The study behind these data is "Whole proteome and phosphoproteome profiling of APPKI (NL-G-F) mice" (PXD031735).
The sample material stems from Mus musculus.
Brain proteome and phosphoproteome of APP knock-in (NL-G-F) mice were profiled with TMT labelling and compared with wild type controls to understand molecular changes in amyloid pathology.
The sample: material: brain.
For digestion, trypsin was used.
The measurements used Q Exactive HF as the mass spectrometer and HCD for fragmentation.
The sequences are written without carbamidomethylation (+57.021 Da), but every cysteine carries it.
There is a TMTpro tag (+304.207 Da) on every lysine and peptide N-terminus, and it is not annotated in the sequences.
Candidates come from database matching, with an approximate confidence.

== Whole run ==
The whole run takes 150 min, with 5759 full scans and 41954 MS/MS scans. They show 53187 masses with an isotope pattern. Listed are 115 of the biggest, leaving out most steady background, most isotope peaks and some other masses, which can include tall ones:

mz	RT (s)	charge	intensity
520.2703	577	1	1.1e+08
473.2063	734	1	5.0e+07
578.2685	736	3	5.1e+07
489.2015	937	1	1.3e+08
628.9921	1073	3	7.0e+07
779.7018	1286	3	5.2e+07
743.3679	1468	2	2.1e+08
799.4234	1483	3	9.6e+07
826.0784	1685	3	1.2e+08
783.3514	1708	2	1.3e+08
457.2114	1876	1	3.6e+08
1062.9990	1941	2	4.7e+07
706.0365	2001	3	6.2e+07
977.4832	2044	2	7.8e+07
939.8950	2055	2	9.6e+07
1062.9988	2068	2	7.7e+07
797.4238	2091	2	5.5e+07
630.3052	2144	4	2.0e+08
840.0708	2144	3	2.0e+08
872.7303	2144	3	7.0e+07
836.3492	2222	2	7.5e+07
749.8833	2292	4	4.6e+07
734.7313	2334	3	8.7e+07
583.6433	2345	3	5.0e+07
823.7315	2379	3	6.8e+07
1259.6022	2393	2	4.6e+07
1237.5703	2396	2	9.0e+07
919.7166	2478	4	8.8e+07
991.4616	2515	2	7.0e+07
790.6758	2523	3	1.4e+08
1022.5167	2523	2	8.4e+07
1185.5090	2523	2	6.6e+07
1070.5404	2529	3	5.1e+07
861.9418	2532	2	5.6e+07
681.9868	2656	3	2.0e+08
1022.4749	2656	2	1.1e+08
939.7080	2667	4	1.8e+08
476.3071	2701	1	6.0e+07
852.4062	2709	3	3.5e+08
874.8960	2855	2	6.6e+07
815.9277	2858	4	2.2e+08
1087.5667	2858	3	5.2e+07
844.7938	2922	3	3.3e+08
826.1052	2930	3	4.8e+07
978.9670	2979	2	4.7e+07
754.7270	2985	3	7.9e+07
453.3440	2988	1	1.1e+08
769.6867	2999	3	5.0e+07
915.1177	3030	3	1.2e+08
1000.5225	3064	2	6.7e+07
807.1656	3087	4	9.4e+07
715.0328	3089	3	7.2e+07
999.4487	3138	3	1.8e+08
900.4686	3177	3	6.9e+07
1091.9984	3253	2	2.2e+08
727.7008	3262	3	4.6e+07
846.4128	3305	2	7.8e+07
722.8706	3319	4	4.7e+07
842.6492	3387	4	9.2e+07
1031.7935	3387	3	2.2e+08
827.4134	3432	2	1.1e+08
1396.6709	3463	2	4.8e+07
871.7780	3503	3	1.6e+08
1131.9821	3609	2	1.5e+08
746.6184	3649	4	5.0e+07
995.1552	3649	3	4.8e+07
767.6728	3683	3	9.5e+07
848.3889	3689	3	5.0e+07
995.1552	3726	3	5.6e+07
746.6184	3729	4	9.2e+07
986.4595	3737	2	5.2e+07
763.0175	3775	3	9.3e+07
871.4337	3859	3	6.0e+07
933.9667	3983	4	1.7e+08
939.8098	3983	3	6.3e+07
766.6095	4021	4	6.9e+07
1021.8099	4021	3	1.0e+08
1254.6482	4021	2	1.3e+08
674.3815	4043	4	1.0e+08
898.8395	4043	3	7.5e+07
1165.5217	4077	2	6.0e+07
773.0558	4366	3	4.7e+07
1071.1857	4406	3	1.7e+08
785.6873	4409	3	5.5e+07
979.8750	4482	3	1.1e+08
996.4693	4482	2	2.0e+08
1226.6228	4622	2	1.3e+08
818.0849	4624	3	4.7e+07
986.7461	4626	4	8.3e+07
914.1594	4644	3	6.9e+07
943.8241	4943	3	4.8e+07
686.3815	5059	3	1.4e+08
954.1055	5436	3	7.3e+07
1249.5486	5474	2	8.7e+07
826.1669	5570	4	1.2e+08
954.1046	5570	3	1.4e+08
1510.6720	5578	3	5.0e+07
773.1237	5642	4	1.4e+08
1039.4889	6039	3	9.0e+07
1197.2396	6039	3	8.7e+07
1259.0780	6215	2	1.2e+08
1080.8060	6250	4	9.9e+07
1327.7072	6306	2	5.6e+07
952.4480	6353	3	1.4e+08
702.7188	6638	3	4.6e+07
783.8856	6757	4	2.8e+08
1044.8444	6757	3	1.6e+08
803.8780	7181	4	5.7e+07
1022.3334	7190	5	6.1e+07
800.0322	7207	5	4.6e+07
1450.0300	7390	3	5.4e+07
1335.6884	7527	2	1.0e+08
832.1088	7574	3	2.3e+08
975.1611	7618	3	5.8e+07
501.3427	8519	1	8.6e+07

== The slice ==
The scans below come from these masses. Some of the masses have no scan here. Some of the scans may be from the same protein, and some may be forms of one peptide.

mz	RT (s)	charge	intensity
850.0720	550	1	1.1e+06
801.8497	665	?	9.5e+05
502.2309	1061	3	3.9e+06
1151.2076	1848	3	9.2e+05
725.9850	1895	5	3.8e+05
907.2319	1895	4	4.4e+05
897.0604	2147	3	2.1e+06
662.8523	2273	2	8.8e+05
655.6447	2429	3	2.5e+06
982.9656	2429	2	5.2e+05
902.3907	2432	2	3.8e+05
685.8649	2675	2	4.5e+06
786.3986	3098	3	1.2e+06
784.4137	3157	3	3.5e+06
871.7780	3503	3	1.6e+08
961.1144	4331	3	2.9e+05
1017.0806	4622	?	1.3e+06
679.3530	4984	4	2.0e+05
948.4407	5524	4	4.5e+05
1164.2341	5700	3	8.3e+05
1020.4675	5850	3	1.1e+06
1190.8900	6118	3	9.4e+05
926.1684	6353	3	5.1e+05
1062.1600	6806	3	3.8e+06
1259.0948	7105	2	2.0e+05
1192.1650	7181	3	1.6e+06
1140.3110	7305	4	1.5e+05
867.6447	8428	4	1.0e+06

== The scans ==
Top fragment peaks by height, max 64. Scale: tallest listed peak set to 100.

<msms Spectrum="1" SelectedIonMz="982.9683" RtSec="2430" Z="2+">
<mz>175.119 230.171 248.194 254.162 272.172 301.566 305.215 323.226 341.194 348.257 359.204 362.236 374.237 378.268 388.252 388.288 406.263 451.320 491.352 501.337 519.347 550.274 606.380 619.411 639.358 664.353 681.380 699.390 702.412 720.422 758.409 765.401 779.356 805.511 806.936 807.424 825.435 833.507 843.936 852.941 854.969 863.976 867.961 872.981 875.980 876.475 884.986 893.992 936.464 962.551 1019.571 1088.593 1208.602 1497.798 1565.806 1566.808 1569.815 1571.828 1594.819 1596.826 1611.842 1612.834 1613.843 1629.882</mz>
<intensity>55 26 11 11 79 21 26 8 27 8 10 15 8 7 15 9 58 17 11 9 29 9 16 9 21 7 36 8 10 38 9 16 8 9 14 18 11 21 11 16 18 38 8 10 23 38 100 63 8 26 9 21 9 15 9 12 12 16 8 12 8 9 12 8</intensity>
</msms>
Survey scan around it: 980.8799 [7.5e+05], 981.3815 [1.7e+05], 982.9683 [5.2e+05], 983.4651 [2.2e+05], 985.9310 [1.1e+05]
Matched peaks: 175.119 y1 +R; 272.172 y2 +P; 779.356 y6; 406.263 b1 +T; 519.347 b2 +I; 606.380 b3 +S; 720.422 b4 +N; 833.507 b5 +L; 962.551 b6 +E; 1019.571 b7 +G; 254.162 y2-H2O; 341.194 y3-H3PO4; 681.380 y6-H3PO4; 501.337 b2-H2O; 702.412 b4-H2O; 1088.593 b8-H3PO4; 378.268 a1; 491.352 a2; 805.511 a5; 305.215 tag ion
Match: TISNLEGS[Phospho]PSRS[Phospho]PR 80% or TISNLEGS[Phospho]PS[Phospho]RSPR 20%
Positional isomers that this scan does not fully resolve.

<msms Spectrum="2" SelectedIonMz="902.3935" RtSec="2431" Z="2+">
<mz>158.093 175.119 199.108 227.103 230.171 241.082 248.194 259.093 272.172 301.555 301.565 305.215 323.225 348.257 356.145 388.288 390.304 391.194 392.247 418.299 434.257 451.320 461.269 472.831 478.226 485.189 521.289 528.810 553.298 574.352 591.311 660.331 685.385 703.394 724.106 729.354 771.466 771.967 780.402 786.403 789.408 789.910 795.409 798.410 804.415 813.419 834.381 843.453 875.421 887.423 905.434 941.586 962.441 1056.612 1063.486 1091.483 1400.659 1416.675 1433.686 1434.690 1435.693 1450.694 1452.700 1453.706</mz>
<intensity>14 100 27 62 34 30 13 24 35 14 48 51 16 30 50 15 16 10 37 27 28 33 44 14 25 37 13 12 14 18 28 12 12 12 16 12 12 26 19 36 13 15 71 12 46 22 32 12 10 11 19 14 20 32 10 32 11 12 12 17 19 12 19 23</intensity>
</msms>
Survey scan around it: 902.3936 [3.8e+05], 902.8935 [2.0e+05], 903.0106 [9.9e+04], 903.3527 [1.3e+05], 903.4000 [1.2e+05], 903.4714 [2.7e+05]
Matched peaks: 175.119 y1 +R; 391.194 y3 +TD; 478.226 y4 +S; 591.311 y5 +L; 392.247 b1 +S; 158.093 y1-NH3; 660.331 y6-H3PO4; 905.434 y9-H3PO4; 461.269 b2-H3PO4; 574.352 b3-H3PO4; 703.394 b4-H3PO4; 305.215 tag ion
Match: SS[Phospho]LETGSS[Phospho]LSTDR 70% or SS[Phospho]LET[Phospho]GSSLSTDR 15% or SS[Phospho]LETGS[Phospho]SLSTDR 5%
Positional isomers that this scan does not fully resolve.

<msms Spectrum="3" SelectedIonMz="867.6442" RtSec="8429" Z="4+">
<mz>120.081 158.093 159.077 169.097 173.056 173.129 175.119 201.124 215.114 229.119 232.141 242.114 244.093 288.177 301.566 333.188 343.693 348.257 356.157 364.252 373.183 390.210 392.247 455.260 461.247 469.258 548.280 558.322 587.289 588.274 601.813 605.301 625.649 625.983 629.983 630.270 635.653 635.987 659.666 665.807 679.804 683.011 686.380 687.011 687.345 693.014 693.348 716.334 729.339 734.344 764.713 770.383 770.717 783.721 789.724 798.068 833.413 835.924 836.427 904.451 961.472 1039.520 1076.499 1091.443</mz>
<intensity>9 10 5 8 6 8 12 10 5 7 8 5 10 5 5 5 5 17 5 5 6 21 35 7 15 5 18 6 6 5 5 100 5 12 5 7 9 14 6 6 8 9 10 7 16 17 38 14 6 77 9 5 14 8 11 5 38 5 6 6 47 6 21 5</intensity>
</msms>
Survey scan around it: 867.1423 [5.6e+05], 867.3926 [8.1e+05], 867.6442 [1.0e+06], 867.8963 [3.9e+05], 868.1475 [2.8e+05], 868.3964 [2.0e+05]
Matched peaks: no ion series assigned
Match: no confident match

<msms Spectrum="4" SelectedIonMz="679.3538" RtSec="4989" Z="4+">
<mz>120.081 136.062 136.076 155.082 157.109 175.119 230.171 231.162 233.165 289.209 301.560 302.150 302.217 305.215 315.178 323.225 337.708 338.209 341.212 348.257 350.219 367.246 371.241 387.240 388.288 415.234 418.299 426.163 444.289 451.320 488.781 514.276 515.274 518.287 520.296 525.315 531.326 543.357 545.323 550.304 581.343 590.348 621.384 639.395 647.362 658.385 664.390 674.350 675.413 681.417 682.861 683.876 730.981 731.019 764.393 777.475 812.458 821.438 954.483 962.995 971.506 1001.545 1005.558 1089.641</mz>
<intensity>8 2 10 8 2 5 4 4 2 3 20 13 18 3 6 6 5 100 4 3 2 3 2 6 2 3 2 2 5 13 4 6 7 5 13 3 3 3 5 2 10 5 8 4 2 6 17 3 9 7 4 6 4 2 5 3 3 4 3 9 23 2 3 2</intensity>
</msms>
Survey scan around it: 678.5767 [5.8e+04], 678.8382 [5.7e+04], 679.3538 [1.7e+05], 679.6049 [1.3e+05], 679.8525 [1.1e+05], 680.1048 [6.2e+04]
Matched peaks: 175.119 y1 +R; 231.162 b1 2+ +R; 675.413 b3 +VD; 338.209 b3 2+; 488.781 b6 2+ +PGF; 1089.641 b7 +I; 545.323 b7 2+; 683.876 b9 2+ +YN; 157.109 y1-H2O; 315.178 y3-H3PO4; 681.417 y6-H3PO4; 341.212 y6-H3PO4 2+; 682.861 y12-H3PO4 2+; 764.393 y13-H3PO4 2+; 971.506 y17-H3PO4 2+; 543.357 b2-NH3; 658.385 b3-NH3; 812.458 b5-NH3; 155.082 PG internal; 302.150 PGF internal; 367.246 PLR internal; 415.234 PGFI internal; 120.081 imm F; 136.076 imm Y; 305.215 tag ion
Match: RVDPGFIYNNNNNLPLRAS[Phospho]R 90%

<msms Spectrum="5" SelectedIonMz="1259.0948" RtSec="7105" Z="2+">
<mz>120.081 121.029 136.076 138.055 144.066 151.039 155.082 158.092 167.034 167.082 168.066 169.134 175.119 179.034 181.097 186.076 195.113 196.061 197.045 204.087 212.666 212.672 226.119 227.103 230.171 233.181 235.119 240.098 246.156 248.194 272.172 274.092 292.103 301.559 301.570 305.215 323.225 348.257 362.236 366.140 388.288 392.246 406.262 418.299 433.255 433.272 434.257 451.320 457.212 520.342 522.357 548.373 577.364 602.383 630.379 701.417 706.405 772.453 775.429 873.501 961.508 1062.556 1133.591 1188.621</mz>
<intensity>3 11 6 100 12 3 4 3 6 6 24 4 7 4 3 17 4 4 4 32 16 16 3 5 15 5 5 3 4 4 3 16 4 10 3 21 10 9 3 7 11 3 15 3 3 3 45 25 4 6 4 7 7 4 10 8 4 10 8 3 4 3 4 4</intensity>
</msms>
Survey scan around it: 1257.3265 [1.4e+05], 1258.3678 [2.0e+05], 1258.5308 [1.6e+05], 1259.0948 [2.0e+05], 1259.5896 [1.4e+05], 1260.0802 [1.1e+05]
Matched peaks: 451.320 y1 +K; 434.257 b1 +E; 630.379 b3 +PV; 701.417 b4 +A; 772.453 b5 +A; 873.501 b6 +T; 1188.621 b8 +WE; 520.342 y2-H3PO4; 577.364 y3-H3PO4; 706.405 y4-H3PO4; 406.262 a1; 602.383 a3; 305.215 tag ion
Match: EPVAATWEAT[Phospho]WSEGS[Phospho]K 50% or EPVAATWEATWS[Phospho]EGS[Phospho]K 40%
Positional isomers that this scan does not fully resolve.

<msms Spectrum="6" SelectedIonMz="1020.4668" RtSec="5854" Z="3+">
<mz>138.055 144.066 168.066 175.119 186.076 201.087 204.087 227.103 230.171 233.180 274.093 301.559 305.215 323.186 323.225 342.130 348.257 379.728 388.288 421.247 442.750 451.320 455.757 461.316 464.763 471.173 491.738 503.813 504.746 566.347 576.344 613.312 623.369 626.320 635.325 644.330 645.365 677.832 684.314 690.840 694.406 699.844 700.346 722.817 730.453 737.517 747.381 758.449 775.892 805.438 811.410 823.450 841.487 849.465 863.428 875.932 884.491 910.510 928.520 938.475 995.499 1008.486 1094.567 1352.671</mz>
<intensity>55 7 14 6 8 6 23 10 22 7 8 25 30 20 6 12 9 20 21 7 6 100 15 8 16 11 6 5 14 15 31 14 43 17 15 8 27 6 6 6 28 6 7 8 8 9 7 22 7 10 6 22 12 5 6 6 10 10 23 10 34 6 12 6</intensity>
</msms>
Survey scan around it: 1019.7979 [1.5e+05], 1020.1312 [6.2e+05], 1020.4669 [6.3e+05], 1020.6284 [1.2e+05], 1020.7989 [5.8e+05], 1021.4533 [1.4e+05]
Matched peaks: 451.320 y1 +K; 566.347 y2 +D; 623.369 y3 +G; 694.406 y4 +A; 823.450 y5 +E; 938.475 y6 +D; 995.499 y7 +G; 1094.567 y8 +V; 461.316 b1 +R; 576.344 b2 +D; 805.438 y5-H2O; 645.365 b3-H3PO4; 323.186 b3-H3PO4 2+; 758.449 b4-H3PO4; 379.728 b4-H3PO4 2+; 684.314 b9-H3PO4 2+; 201.087 AE internal; 227.103 PE internal; 342.130 PED internal; 471.173 PEDE internal; 305.215 tag ion
Match: RDS[Phospho]LTS[Phospho]PEDELGAEVGDEAGDK with an M+1 precursor 90% or RDS[Phospho]LT[Phospho]SPEDELGAEVGDEAGDK with an M+1 precursor 10%
Positional isomers that this scan does not fully resolve.

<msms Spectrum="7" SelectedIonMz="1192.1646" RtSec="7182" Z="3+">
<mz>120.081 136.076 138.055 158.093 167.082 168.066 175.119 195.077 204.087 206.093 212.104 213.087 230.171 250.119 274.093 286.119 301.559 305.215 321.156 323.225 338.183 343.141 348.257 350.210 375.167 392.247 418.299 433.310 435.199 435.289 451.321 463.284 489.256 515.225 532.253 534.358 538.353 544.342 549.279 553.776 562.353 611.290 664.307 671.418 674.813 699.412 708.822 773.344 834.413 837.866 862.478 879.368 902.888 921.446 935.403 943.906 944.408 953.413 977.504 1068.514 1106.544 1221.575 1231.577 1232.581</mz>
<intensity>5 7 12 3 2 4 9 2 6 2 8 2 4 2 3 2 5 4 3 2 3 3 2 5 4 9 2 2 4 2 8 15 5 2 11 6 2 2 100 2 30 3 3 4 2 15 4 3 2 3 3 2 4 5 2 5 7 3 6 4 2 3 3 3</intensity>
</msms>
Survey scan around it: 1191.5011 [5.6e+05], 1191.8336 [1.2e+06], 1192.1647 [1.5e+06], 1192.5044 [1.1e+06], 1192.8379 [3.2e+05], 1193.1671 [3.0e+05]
Matched peaks: 175.119 y1 +R; 338.183 y2 +Y; 549.279 y4 +PN; 664.307 y5 +D; 834.413 y7 +AV; 921.446 y8 +S; 1068.514 y9 +F; 1231.577 y10 +Y; 392.247 b1 +S; 463.284 b2 +A; 562.353 b3 +V; 699.412 b4 +H; 350.210 b4 2+; 862.478 b5 +Y; 977.504 b6 +D; 489.256 b6 2+; 1106.544 b7 +E; 553.776 b7 2+; 1221.575 b8 +D; 611.290 b8 2+; 158.093 y1-NH3; 321.156 y2-NH3; 435.199 y3-NH3; 532.253 y4-NH3; 544.342 b3-H2O; 435.289 a2; 534.358 a3; 671.418 a4; 212.104 PN internal; 213.087 DP internal; 375.167 PNY internal; 515.225 VHYD internal; 120.081 imm F; 136.076 imm Y; 305.215 tag ion; 1232.581 y10 isotope
Match: SAVHYDEDS[Phospho]GSEEET[Phospho]LQYFSAVDPNYR with an M+2 precursor 35% or SAVHYDEDS[Phospho]GS[Phospho]EEETLQYFSAVDPNYR with an M+2 precursor 30% or SAVHYDEDSGS[Phospho]EEET[Phospho]LQYFSAVDPNYR with an M+2 precursor 30%
Positional isomers that this scan does not fully resolve.

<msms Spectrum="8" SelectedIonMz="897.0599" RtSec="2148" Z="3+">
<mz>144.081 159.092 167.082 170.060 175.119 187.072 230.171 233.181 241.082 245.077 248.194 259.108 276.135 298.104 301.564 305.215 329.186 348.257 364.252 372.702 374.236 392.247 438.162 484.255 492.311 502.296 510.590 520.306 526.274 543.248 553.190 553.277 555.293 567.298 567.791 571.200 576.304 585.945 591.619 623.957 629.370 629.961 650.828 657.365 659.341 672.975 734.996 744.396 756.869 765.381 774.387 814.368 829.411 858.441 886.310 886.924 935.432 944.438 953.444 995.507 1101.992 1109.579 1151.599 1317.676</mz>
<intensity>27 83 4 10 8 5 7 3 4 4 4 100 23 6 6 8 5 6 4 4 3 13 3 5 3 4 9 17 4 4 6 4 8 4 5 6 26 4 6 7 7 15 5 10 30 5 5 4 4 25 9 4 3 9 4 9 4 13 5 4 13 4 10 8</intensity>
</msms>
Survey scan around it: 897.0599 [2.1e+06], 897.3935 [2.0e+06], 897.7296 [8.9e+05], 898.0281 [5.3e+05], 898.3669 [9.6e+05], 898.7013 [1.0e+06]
Matched peaks: 276.135 y2 +WA; 392.247 b1 +S; 520.306 b2 +Q; 657.365 b3 +H; 329.186 b3 2+; 744.396 b4 +S; 372.702 b4 2+; 858.441 b5 +N; 995.507 b6 +H; 1151.599 b7 +R; 576.304 b7 2+; 814.368 b11 2+; 502.296 b2-H2O; 567.298 b7-H2O 2+; 567.791 b7-NH3 2+; 1317.676 b9-H3PO4; 659.341 b9-H3PO4 2+; 765.381 b11-H3PO4 2+; 829.411 b12-H3PO4 2+; 886.924 b13-H3PO4 2+; 944.438 b14-H3PO4 2+; 1101.992 b17-H3PO4 2+; 364.252 a1; 492.311 a2; 629.370 a3; 187.072 EG internal; 245.077 DE internal; 571.200 PDQDD internal; 159.092 imm W; 305.215 tag ion
Match: SQHSNHRPS[Phospho]PDQDDEEGIWA 99%

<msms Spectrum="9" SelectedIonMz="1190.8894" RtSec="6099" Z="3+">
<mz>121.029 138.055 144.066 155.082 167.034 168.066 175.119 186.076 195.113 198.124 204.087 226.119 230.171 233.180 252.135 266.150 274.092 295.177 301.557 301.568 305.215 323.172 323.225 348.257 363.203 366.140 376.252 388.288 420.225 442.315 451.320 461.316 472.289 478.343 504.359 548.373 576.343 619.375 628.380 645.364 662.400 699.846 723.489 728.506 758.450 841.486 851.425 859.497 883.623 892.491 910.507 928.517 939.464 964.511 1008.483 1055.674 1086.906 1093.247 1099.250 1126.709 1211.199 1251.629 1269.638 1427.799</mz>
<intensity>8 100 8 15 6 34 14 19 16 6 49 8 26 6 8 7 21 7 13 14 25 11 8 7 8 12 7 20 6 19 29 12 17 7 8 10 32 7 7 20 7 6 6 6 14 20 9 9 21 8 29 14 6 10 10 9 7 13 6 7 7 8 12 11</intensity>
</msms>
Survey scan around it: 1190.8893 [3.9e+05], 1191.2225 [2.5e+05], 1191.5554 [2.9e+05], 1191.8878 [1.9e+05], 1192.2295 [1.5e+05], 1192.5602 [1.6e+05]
Matched peaks: 451.320 y1 +K; 883.623 y2 +K; 442.315 y2 2+; 1055.674 y4 +GD; 1126.709 y5 +A; 628.380 y6 2+ +E; 1427.799 y8 +GD; 892.491 y12 2+; 461.316 b1 +R; 576.343 b2 +D; 619.375 y6-H2O 2+; 645.364 b3-H3PO4; 758.450 b4-H3PO4; 939.464 b5-H3PO4; 305.215 tag ion
Match: RDS[Phospho]LT[Phospho]S[Phospho]PEDELGAEVGDEAGDKK 80% or none of these 20%

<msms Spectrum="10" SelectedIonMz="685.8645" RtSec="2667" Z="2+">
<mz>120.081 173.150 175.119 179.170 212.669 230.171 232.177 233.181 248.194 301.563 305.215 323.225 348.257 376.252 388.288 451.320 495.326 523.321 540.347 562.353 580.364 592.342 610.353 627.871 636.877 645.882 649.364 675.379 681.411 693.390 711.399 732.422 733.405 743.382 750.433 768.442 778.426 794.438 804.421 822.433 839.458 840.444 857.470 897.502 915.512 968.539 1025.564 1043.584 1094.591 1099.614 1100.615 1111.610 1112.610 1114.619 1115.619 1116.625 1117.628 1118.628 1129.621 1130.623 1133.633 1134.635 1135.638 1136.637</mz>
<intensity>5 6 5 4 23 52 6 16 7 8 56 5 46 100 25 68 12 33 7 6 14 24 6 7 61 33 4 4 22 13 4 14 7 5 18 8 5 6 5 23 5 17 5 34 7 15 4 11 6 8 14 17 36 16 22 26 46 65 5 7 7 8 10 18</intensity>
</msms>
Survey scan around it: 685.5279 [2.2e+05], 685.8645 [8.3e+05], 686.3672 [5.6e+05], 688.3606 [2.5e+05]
Matched peaks: 175.119 y1 +R; 376.252 b1 +A; 523.321 b2 +F; 610.353 b3 +S; 711.399 b4 +T; 840.444 b5 +E; 592.342 b3-H2O; 693.390 b4-H2O; 822.433 b5-H2O; 348.257 a1; 495.326 a2; 120.081 imm F; 305.215 tag ion
Match: AFSTEVQER 80% or none of these 20%

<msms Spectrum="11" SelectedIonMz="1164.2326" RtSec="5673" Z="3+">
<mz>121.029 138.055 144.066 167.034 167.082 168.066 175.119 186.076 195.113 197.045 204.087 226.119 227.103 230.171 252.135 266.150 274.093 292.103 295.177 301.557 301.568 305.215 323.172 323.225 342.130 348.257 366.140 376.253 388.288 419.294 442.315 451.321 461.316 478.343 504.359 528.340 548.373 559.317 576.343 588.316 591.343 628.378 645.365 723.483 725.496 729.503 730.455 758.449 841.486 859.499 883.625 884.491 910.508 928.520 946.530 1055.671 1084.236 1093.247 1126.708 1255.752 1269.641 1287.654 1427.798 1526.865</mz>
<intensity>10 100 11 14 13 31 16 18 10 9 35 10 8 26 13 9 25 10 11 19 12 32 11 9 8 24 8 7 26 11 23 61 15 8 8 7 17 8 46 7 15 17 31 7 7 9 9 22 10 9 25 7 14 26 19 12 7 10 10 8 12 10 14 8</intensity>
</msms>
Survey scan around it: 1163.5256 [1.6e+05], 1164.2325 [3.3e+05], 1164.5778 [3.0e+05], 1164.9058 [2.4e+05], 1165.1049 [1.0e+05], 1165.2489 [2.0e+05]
Matched peaks: 451.321 y1 +K; 883.625 y2 +K; 442.315 y2 2+; 1055.671 y4 +GD; 528.340 y4 2+; 1126.708 y5 +A; 1255.752 y6 +E; 628.378 y6 2+; 1427.798 y8 +GD; 1526.865 y9 +V; 461.316 b1 +R; 576.343 b2 +D; 559.317 b2-NH3; 645.365 b3-H3PO4; 758.449 b4-H3PO4; 859.499 b5-H3PO4; 342.130 PED internal; 305.215 tag ion
Match: RDS[Phospho]LTS[Phospho]PEDELGAEVGDEAGDKK 65% or RDSLT[Phospho]S[Phospho]PEDELGAEVGDEAGDKK 30%
Positional isomers that this scan does not fully resolve.

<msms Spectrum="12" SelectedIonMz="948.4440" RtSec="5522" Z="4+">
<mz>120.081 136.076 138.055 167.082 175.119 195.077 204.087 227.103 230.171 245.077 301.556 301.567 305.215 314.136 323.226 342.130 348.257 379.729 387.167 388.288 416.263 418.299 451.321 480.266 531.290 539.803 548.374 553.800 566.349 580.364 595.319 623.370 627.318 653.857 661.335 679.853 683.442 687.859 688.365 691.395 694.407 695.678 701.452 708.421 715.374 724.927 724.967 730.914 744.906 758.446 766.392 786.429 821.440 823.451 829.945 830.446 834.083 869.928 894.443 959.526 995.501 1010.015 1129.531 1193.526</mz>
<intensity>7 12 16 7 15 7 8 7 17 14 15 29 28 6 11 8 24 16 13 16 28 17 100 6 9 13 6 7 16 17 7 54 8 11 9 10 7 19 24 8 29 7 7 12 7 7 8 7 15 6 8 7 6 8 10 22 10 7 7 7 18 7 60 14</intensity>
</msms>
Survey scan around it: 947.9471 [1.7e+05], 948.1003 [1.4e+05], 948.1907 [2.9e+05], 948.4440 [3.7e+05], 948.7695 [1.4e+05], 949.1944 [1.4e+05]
Matched peaks: 451.321 y1 +K; 566.349 y2 +D; 623.370 y3 +G; 694.407 y4 +A; 823.451 y5 +E; 995.501 y7 +GD; 766.392 b5; 653.857 b9 2+; 688.365 b10-H3PO4 2+; 744.906 b11-H3PO4 2+; 342.130 PED internal; 305.215 tag ion
Match: SSASELRRDS[Phospho]LTS[Phospho]PEDELGAEVGDEAGDK with an M+2 precursor 70% or SSASELRRDS[Phospho]LT[Phospho]SPEDELGAEVGDEAGDK with an M+2 precursor 10% or none of these 20%
Positional isomers that this scan does not fully resolve.

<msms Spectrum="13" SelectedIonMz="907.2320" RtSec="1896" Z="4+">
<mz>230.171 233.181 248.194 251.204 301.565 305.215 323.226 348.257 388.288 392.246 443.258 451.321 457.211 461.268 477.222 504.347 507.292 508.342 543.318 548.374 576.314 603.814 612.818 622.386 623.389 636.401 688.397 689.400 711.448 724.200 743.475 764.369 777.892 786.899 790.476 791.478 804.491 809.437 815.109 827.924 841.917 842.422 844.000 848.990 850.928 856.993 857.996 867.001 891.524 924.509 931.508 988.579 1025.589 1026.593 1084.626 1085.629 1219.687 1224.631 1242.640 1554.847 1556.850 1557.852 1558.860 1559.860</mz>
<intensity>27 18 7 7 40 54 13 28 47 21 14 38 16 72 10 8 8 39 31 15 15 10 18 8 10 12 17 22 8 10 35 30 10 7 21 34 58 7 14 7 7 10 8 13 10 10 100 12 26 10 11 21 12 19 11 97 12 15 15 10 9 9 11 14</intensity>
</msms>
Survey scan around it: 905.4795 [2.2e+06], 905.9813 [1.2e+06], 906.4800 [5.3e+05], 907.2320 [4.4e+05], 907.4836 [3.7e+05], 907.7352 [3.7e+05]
Matched peaks: 451.321 y1 +K; 508.342 y2 +G; 636.401 y3 +Q; 804.491 y5 +PA; 891.524 y6 +S; 988.579 y7 +P; 1085.629 y8 +P; 543.318 y8 2+; 392.246 b1 +S; 461.268 b2-H3PO4; 1224.631 b9-H3PO4; 612.818 b9-H3PO4 2+; 786.899 b13-H3PO4 2+; 850.928 b14-H3PO4 2+; 743.475 PAAAK internal; 305.215 tag ion
Match: SS[Phospho]PSNRPPDGPGHQPAAAKPPSPAQGK 85% or none of these 15%

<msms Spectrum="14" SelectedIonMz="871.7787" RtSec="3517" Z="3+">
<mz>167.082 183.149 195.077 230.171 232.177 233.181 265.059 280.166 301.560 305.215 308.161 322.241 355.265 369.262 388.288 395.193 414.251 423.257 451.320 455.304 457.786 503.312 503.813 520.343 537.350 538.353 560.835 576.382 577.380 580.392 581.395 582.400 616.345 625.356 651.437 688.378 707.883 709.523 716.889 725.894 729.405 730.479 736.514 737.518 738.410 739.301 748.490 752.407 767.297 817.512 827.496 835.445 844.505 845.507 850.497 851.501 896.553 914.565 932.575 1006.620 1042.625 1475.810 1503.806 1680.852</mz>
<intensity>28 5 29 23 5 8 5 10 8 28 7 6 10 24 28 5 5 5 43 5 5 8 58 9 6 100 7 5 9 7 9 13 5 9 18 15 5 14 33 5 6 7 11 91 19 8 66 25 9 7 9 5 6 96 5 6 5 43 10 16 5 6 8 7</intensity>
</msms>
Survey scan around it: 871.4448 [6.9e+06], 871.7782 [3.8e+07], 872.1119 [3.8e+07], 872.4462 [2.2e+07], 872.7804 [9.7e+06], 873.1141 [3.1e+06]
Matched peaks: no ion series assigned
Match: no confident match

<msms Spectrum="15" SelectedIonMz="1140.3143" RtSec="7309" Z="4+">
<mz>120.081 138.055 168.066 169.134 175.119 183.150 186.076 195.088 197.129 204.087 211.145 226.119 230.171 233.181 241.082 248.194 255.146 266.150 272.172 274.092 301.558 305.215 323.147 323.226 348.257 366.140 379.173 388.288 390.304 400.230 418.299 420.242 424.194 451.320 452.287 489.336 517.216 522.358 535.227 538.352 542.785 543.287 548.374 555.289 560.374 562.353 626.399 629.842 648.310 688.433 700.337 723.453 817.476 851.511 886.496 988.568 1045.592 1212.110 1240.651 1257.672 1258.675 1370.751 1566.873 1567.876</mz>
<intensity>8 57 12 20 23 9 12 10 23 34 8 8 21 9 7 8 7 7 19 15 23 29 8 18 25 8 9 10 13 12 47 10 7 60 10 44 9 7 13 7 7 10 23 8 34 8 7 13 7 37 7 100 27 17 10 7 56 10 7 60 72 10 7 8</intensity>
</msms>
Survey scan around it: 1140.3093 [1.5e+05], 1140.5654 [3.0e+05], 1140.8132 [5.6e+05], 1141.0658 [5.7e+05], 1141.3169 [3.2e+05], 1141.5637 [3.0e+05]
Matched peaks: 175.119 y1 +R; 272.172 y2 +P; 400.230 y3 +Q; 626.399 y5 +LL; 723.453 y6 +P; 851.511 y7 +Q; 988.568 y8 +H; 1045.592 y9 +G; 1257.672 y11 +PN[Deamidated]; 1370.751 y12 +L; 1566.873 y14 +PV; 418.299 b1 +L; 489.336 b2 +A; 560.374 b3 +A; 688.433 b4 +Q; 817.476 b5 +E; 255.146 y2-NH3; 1240.651 y11-NH3; 886.496 b6-H3PO4; 390.304 a1; 169.134 PV-CO internal; 183.150 LP-CO internal; 195.088 GH internal; 197.129 PV internal; 211.145 LP internal; 226.119 QP internal; 323.147 GHQ internal; 452.287 QPLL internal; 535.227 PN[Deamidated]GHQ internal; 305.215 tag ion; 1258.675 y11 isotope; 1567.876 y14 isotope
Match: LAAQES[Phospho]S[Phospho]EAEDVTVDRGPVAQLSSSPVLPN[Deamidated]GHQPLLQPR 90%

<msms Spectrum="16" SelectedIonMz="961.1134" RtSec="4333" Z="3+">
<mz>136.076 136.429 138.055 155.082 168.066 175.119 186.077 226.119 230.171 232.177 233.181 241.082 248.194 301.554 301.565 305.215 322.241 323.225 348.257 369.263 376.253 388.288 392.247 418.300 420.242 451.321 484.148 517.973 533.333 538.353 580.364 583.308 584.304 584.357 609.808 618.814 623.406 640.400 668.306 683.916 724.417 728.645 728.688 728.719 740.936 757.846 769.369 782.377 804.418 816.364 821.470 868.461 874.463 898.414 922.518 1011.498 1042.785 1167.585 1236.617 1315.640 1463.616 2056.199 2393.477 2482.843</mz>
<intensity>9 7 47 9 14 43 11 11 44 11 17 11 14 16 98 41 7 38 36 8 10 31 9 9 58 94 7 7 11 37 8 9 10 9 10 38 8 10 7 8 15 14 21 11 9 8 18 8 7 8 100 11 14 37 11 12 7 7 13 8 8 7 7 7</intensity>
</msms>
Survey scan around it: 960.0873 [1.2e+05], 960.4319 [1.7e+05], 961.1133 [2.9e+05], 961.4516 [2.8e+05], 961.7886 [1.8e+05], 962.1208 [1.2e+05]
Matched peaks: 451.321 y1 +K; 538.353 y2 +S; 724.417 y4 +GE; 821.470 y5 +P; 922.518 y6 +T; 420.242 b1 +D; 583.308 b2 +Y; 769.369 b4 +GE; 898.414 b5 +E; 1011.498 b6 +L; 584.304 b7 2+ +R; 1236.617 b8-H3PO4; 618.814 b8-H3PO4 2+; 392.247 a1; 136.076 imm Y; 305.215 tag ion
Match: DYGEELRS[Phospho]PM[Oxidation]TS[Phospho]LTPGESK 55% or DYGEELRS[Phospho]PM[Oxidation]T[Phospho]SLTPGESK 35% or DYGEELRS[Phospho]PM[Oxidation]TSLT[Phospho]PGESK 10%
Positional isomers that this scan does not fully resolve.

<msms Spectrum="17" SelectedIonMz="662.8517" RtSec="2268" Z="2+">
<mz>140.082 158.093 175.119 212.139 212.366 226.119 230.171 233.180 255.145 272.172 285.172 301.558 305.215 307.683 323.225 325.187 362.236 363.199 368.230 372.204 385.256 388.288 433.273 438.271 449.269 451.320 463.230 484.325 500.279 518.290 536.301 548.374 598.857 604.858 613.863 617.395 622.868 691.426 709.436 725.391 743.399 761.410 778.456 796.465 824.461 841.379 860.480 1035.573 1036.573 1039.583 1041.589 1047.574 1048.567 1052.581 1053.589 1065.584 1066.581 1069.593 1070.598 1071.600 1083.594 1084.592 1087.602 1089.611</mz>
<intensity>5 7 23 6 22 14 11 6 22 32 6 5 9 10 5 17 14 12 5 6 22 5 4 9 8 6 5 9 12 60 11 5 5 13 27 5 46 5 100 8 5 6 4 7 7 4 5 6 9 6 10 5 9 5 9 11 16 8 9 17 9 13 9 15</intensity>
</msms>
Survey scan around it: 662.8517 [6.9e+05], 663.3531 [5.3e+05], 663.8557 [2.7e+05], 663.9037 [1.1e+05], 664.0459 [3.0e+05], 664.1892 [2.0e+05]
Matched peaks: 175.119 y1 +R; 272.172 y2 +P; 385.256 y3 +L; 484.325 y4 +V; 709.436 y6 +PQ; 362.236 b1 +G; 449.269 b2 +S; 841.379 b5 +S[Phospho]PQ; 158.093 y1-NH3; 255.145 y2-NH3; 368.230 y3-NH3; 778.456 y7-H3PO4; 518.290 b3-H3PO4; 743.399 b5-H3PO4; 613.863 p-H3PO4 2+; 226.119 PQ internal; 325.187 PQV internal; 438.271 PQVL internal; 305.215 tag ion
Match: GSS[Phospho]PQVLPR 98%

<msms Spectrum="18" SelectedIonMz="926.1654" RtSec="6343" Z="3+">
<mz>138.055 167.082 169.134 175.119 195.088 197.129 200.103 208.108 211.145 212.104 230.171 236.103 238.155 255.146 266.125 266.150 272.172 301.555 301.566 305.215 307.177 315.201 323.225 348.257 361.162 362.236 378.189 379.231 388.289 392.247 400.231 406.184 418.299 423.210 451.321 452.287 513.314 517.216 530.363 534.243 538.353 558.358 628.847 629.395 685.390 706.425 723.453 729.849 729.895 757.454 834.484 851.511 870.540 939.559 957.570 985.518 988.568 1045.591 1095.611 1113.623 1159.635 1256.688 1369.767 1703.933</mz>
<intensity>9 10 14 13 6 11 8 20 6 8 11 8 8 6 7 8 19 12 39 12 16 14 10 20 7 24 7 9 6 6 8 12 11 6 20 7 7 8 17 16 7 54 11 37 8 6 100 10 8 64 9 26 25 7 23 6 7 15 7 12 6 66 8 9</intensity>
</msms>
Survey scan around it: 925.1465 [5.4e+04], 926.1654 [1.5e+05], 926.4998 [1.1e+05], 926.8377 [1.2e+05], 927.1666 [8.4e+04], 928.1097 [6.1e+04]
Against scan 15, this peptide measures about 1781.75 Da lighter. The peaks in common include scan 15's y1, y2, y3, y6, y7, y8 and y9.
Matched peaks: 175.119 y1 +R; 272.172 y2 +P; 400.231 y3 +Q; 513.314 y4 +L; 723.453 y6 +PL; 851.511 y7 +Q; 988.568 y8 +H; 1045.591 y9 +G; 1159.635 y10 +N; 1256.688 y11 +P; 628.847 y11 2+; 1369.767 y12 +L; 685.390 y12 2+; 362.236 b1 +G; 558.358 b3 +PV; 629.395 b4 +A; 757.454 b5 +Q; 870.540 b6 +L; 957.570 b7 +S; 255.146 y2-NH3; 706.425 y6-NH3; 834.484 y7-NH3; 939.559 b7-H2O; 1113.623 b9-H3PO4; 530.363 a3; 169.134 PV-CO internal; 195.088 GH internal; 197.129 PV internal; 200.103 AQ internal; 211.145 LP internal; 212.104 PN internal; 266.125 HQ internal; 406.184 PNGH internal; 452.287 QPLL internal; 534.243 PNGHQ internal; 305.215 tag ion
Match: GPVAQLSSS[Phospho]PVLPNGHQPLLQPR 75% or GPVAQLSS[Phospho]SPVLPNGHQPLLQPR 20%
Positional isomers that this scan does not fully resolve.

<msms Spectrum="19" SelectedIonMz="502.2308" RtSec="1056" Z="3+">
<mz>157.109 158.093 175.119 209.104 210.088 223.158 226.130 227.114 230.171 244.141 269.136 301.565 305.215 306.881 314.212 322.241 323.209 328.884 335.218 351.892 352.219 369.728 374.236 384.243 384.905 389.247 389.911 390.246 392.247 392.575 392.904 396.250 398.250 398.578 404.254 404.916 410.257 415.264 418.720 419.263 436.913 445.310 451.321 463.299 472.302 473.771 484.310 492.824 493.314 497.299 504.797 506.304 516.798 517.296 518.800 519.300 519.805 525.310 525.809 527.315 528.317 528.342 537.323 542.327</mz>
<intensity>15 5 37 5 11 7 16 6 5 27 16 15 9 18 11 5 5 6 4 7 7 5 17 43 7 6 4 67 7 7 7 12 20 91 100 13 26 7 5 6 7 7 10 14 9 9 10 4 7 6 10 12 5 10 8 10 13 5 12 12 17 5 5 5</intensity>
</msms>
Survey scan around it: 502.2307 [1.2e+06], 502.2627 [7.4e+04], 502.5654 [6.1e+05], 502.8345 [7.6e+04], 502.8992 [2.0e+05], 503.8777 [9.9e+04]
Matched peaks: no ion series assigned
Match: no peptide assigned

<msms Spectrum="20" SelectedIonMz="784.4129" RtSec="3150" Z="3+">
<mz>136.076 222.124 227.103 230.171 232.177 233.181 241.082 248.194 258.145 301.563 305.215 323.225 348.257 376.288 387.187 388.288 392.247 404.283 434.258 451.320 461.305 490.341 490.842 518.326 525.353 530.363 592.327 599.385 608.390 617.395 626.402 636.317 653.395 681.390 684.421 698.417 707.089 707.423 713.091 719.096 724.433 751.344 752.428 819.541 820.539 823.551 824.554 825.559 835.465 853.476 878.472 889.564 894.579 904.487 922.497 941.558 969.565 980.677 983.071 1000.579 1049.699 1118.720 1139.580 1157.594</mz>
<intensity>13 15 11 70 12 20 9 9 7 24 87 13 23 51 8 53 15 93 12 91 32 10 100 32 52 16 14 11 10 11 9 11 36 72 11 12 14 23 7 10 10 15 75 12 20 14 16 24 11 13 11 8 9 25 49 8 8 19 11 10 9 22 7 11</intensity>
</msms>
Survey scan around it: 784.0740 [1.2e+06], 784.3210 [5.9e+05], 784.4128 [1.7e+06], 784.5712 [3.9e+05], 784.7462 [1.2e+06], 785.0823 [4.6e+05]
Matched peaks: 451.320 y1 +K; 980.677 y3 +PK; 490.842 y3 2+; 404.283 b1 +V; 461.305 b2 +G; 518.326 b3 +G; 681.390 b4 +Y; 752.428 b5 +A; 853.476 b6 +T; 1049.699 y4-H3PO4; 525.353 y4-H3PO4 2+; 617.395 y6-H3PO4 2+; 835.465 b6-H2O; 922.497 b7-H3PO4; 376.288 a1; 653.395 a4; 724.433 a5; 530.363 PK internal; 136.076 imm Y; 305.215 tag ion
Match: VGGYATS[Phospho]PSS[Phospho]PKK 95%

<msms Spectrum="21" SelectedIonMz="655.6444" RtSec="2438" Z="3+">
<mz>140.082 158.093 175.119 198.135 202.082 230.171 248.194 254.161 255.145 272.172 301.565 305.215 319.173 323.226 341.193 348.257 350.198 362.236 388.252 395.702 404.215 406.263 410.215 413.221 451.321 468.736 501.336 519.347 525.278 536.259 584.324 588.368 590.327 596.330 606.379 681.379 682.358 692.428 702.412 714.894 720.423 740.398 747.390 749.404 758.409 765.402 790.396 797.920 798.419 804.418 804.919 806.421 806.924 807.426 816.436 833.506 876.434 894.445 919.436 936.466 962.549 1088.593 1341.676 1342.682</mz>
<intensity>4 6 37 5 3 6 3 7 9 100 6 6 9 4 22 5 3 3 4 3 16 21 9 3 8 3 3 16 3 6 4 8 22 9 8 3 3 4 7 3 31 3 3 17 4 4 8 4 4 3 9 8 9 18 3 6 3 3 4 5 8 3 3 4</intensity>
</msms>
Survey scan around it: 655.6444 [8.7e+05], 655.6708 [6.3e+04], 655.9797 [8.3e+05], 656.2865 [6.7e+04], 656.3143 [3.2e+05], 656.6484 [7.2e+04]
Matched peaks: 175.119 y1 +R; 272.172 y2 +P; 406.263 b1 +T; 519.347 b2 +I; 606.379 b3 +S; 720.423 b4 +N; 833.506 b5 +L; 962.549 b6 +E; 158.093 y1-NH3; 254.161 y2-H2O; 255.145 y2-NH3; 341.193 y3-H3PO4; 584.324 y5-H3PO4; 681.379 y6-H3PO4; 501.336 b2-H2O; 588.368 b3-H2O; 702.412 b4-H2O; 1088.593 b8-H3PO4; 714.894 b11-H3PO4 2+; 692.428 a4; 202.082 SN internal; 305.215 tag ion
Match: TISNLEGS[Phospho]PSRS[Phospho]PR 90% or TISNLEGS[Phospho]PS[Phospho]RSPR 5%
Positional isomers that this scan does not fully resolve.

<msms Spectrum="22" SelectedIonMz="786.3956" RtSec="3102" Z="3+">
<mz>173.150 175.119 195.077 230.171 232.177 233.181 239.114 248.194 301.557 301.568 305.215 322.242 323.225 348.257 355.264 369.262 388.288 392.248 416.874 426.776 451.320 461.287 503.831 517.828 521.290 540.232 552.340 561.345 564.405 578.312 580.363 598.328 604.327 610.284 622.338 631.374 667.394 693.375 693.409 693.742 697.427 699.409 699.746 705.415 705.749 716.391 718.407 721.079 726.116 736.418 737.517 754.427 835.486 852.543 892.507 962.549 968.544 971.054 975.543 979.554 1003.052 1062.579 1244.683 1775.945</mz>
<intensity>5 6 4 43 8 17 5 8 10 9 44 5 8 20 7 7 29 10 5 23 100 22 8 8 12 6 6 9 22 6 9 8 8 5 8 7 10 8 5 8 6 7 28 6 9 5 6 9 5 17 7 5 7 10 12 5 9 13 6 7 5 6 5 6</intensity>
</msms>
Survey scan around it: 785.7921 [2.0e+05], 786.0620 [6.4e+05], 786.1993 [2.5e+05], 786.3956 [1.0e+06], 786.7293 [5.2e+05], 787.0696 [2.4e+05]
Matched peaks: 451.320 y1 +K; 580.363 y2 +E; 667.394 y3 +S; 737.517 b1 +K; 369.262 b1 2+; 852.543 b2 +D; 426.776 b2 2+; 736.418 y4-H3PO4; 835.486 y5-H3PO4; 892.507 y6-H3PO4; 461.287 b3-H3PO4 2+; 517.828 b4-H3PO4 2+; 561.345 b5-H3PO4 2+; 305.215 tag ion
Match: KDS[Phospho]LSM[Oxidation]GVS[Phospho]SEK with an M+1 precursor 95%

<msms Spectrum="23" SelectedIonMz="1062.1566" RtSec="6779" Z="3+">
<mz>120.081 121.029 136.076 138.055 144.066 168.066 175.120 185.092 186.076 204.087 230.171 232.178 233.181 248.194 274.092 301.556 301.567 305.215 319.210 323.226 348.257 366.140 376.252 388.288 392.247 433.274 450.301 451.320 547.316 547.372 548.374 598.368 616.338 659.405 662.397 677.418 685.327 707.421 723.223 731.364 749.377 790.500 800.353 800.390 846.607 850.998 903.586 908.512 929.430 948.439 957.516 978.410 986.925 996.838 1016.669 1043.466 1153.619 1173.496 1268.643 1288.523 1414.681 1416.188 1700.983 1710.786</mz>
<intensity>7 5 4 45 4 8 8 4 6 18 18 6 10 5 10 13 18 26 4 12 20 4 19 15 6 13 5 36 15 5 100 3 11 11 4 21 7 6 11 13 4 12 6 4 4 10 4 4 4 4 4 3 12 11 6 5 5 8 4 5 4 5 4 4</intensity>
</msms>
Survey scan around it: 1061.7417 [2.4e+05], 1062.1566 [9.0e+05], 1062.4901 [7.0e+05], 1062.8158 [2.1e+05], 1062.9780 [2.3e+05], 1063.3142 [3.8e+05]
Matched peaks: 451.320 y1 +K; 548.374 y2 +P; 677.418 y3 +E; 790.500 y4 +L; 903.586 y5 +I; 1016.669 y6 +L; 1700.983 y12; 850.998 y12 2+; 908.512 y13 2+ +D; 376.252 b1 +A; 433.274 b2 +G; 547.316 b3 +N; 659.405 y3-H2O; 957.516 y14-NH3 2+; 616.338 b4-H3PO4; 731.364 b5-H3PO4; 978.410 b15-H3PO4 2+; 348.257 a1; 305.215 tag ion
Match: AGNS[Phospho]DS[Phospho]EEDDANERVDLILEPK 99%

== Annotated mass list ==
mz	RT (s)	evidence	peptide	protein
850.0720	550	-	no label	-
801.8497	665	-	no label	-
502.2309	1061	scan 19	no label	-
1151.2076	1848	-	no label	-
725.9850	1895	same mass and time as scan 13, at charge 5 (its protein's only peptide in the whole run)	SS[Phospho]PSNRPPDGPGHQPAAAKPPSPAQGK	Zfp91 (rests on one peptide)
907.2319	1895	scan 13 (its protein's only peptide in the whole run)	SS[Phospho]PSNRPPDGPGHQPAAAKPPSPAQGK	Zfp91 (rests on one peptide)
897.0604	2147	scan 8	SQHSNHRPS[Phospho]PDQDDEEGIWA	Erc2
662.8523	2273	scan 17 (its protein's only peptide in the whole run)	GSS[Phospho]PQVLPR	Igsf11 (rests on one peptide)
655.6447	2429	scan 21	TISNLEGS[Phospho]PSRS[Phospho]PR (site uncertain)	Erc2
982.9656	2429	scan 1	TISNLEGS[Phospho]PSRS[Phospho]PR (site uncertain)	Erc2
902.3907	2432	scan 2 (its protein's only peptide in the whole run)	SS[Phospho]LETGSS[Phospho]LSTDR (site uncertain)	Iqsec1 (rests on one peptide)
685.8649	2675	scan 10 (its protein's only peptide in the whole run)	AFSTEVQER (uncertain)	Arhgef40, if the peptide is right (rests on one peptide)
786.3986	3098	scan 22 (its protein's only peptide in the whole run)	KDS[Phospho]LSM[Oxidation]GVS[Phospho]SEK with an M+1 precursor	Atg2b (rests on one peptide)
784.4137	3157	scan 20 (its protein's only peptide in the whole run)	VGGYATS[Phospho]PSS[Phospho]PKK	Eml2 (rests on one peptide)
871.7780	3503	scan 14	no label	-
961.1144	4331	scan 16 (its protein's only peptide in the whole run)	DYGEELRS[Phospho]PM[Oxidation]TS[Phospho]LTPGESK (site uncertain)	Syt11 (rests on one peptide)
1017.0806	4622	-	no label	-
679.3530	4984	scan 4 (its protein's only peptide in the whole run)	RVDPGFIYNNNNNLPLRAS[Phospho]R	Tmem178b (rests on one peptide)
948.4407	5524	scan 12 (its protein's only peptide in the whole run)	SSASELRRDS[Phospho]LTS[Phospho]PEDELGAEVGDEAGDK with an M+2 precursor (uncertain)	Fam171a2, if the peptide is right (rests on one peptide)
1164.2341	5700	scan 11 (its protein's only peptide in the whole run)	RDS[Phospho]LTS[Phospho]PEDELGAEVGDEAGDKK (site uncertain)	Fam171a2 (rests on one peptide)
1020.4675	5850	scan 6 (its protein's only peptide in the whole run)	RDS[Phospho]LTS[Phospho]PEDELGAEVGDEAGDK with an M+1 precursor (site uncertain)	Fam171a2 (rests on one peptide)
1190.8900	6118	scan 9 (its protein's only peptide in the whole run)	RDS[Phospho]LT[Phospho]S[Phospho]PEDELGAEVGDEAGDKK (uncertain)	Fam171a2, if the peptide is right (rests on one peptide)
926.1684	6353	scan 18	GPVAQLSSS[Phospho]PVLPNGHQPLLQPR (site uncertain)	Washc2
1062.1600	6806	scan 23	AGNS[Phospho]DS[Phospho]EEDDANERVDLILEPK	Washc2
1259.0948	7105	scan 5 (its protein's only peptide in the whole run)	EPVAATWEAT[Phospho]WSEGS[Phospho]K (site uncertain)	Lmo7 (rests on one peptide)
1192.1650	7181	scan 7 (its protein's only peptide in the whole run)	SAVHYDEDS[Phospho]GSEEET[Phospho]LQYFSAVDPNYR with an M+2 precursor (site uncertain)	Atg2b (rests on one peptide)
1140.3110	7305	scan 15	LAAQES[Phospho]S[Phospho]EAEDVTVDRGPVAQLSSSPVLPN[Deamidated]GHQPLLQPR	Washc2
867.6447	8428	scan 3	no label	-

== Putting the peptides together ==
- Scans 1, 8 and 21: 2 peptides of ERC protein 2 (Erc2, Q6PH08). These scans cover residues 7-20 and 938-957 of its 957 residues.
- Scans 6 and 11: 2 peptides of Protein FAM171A2 (Fam171a2, A2A699). These scans cover residues 783-805 of its 822 residues. Scans 9 and 12 may belong here too.
- Scans 7 and 22: 2 peptides of Autophagy-related protein 2 homolog B (Atg2b, Q80XK6). These scans cover residues 377-388 and 1007-1033 of its 2075 residues.
- Scans 15, 18 and 23: 3 peptides of WASH complex subunit 2 (Washc2, Q6PGL7). These scans cover residues 154-175 and 1043-1081 of its 1334 residues.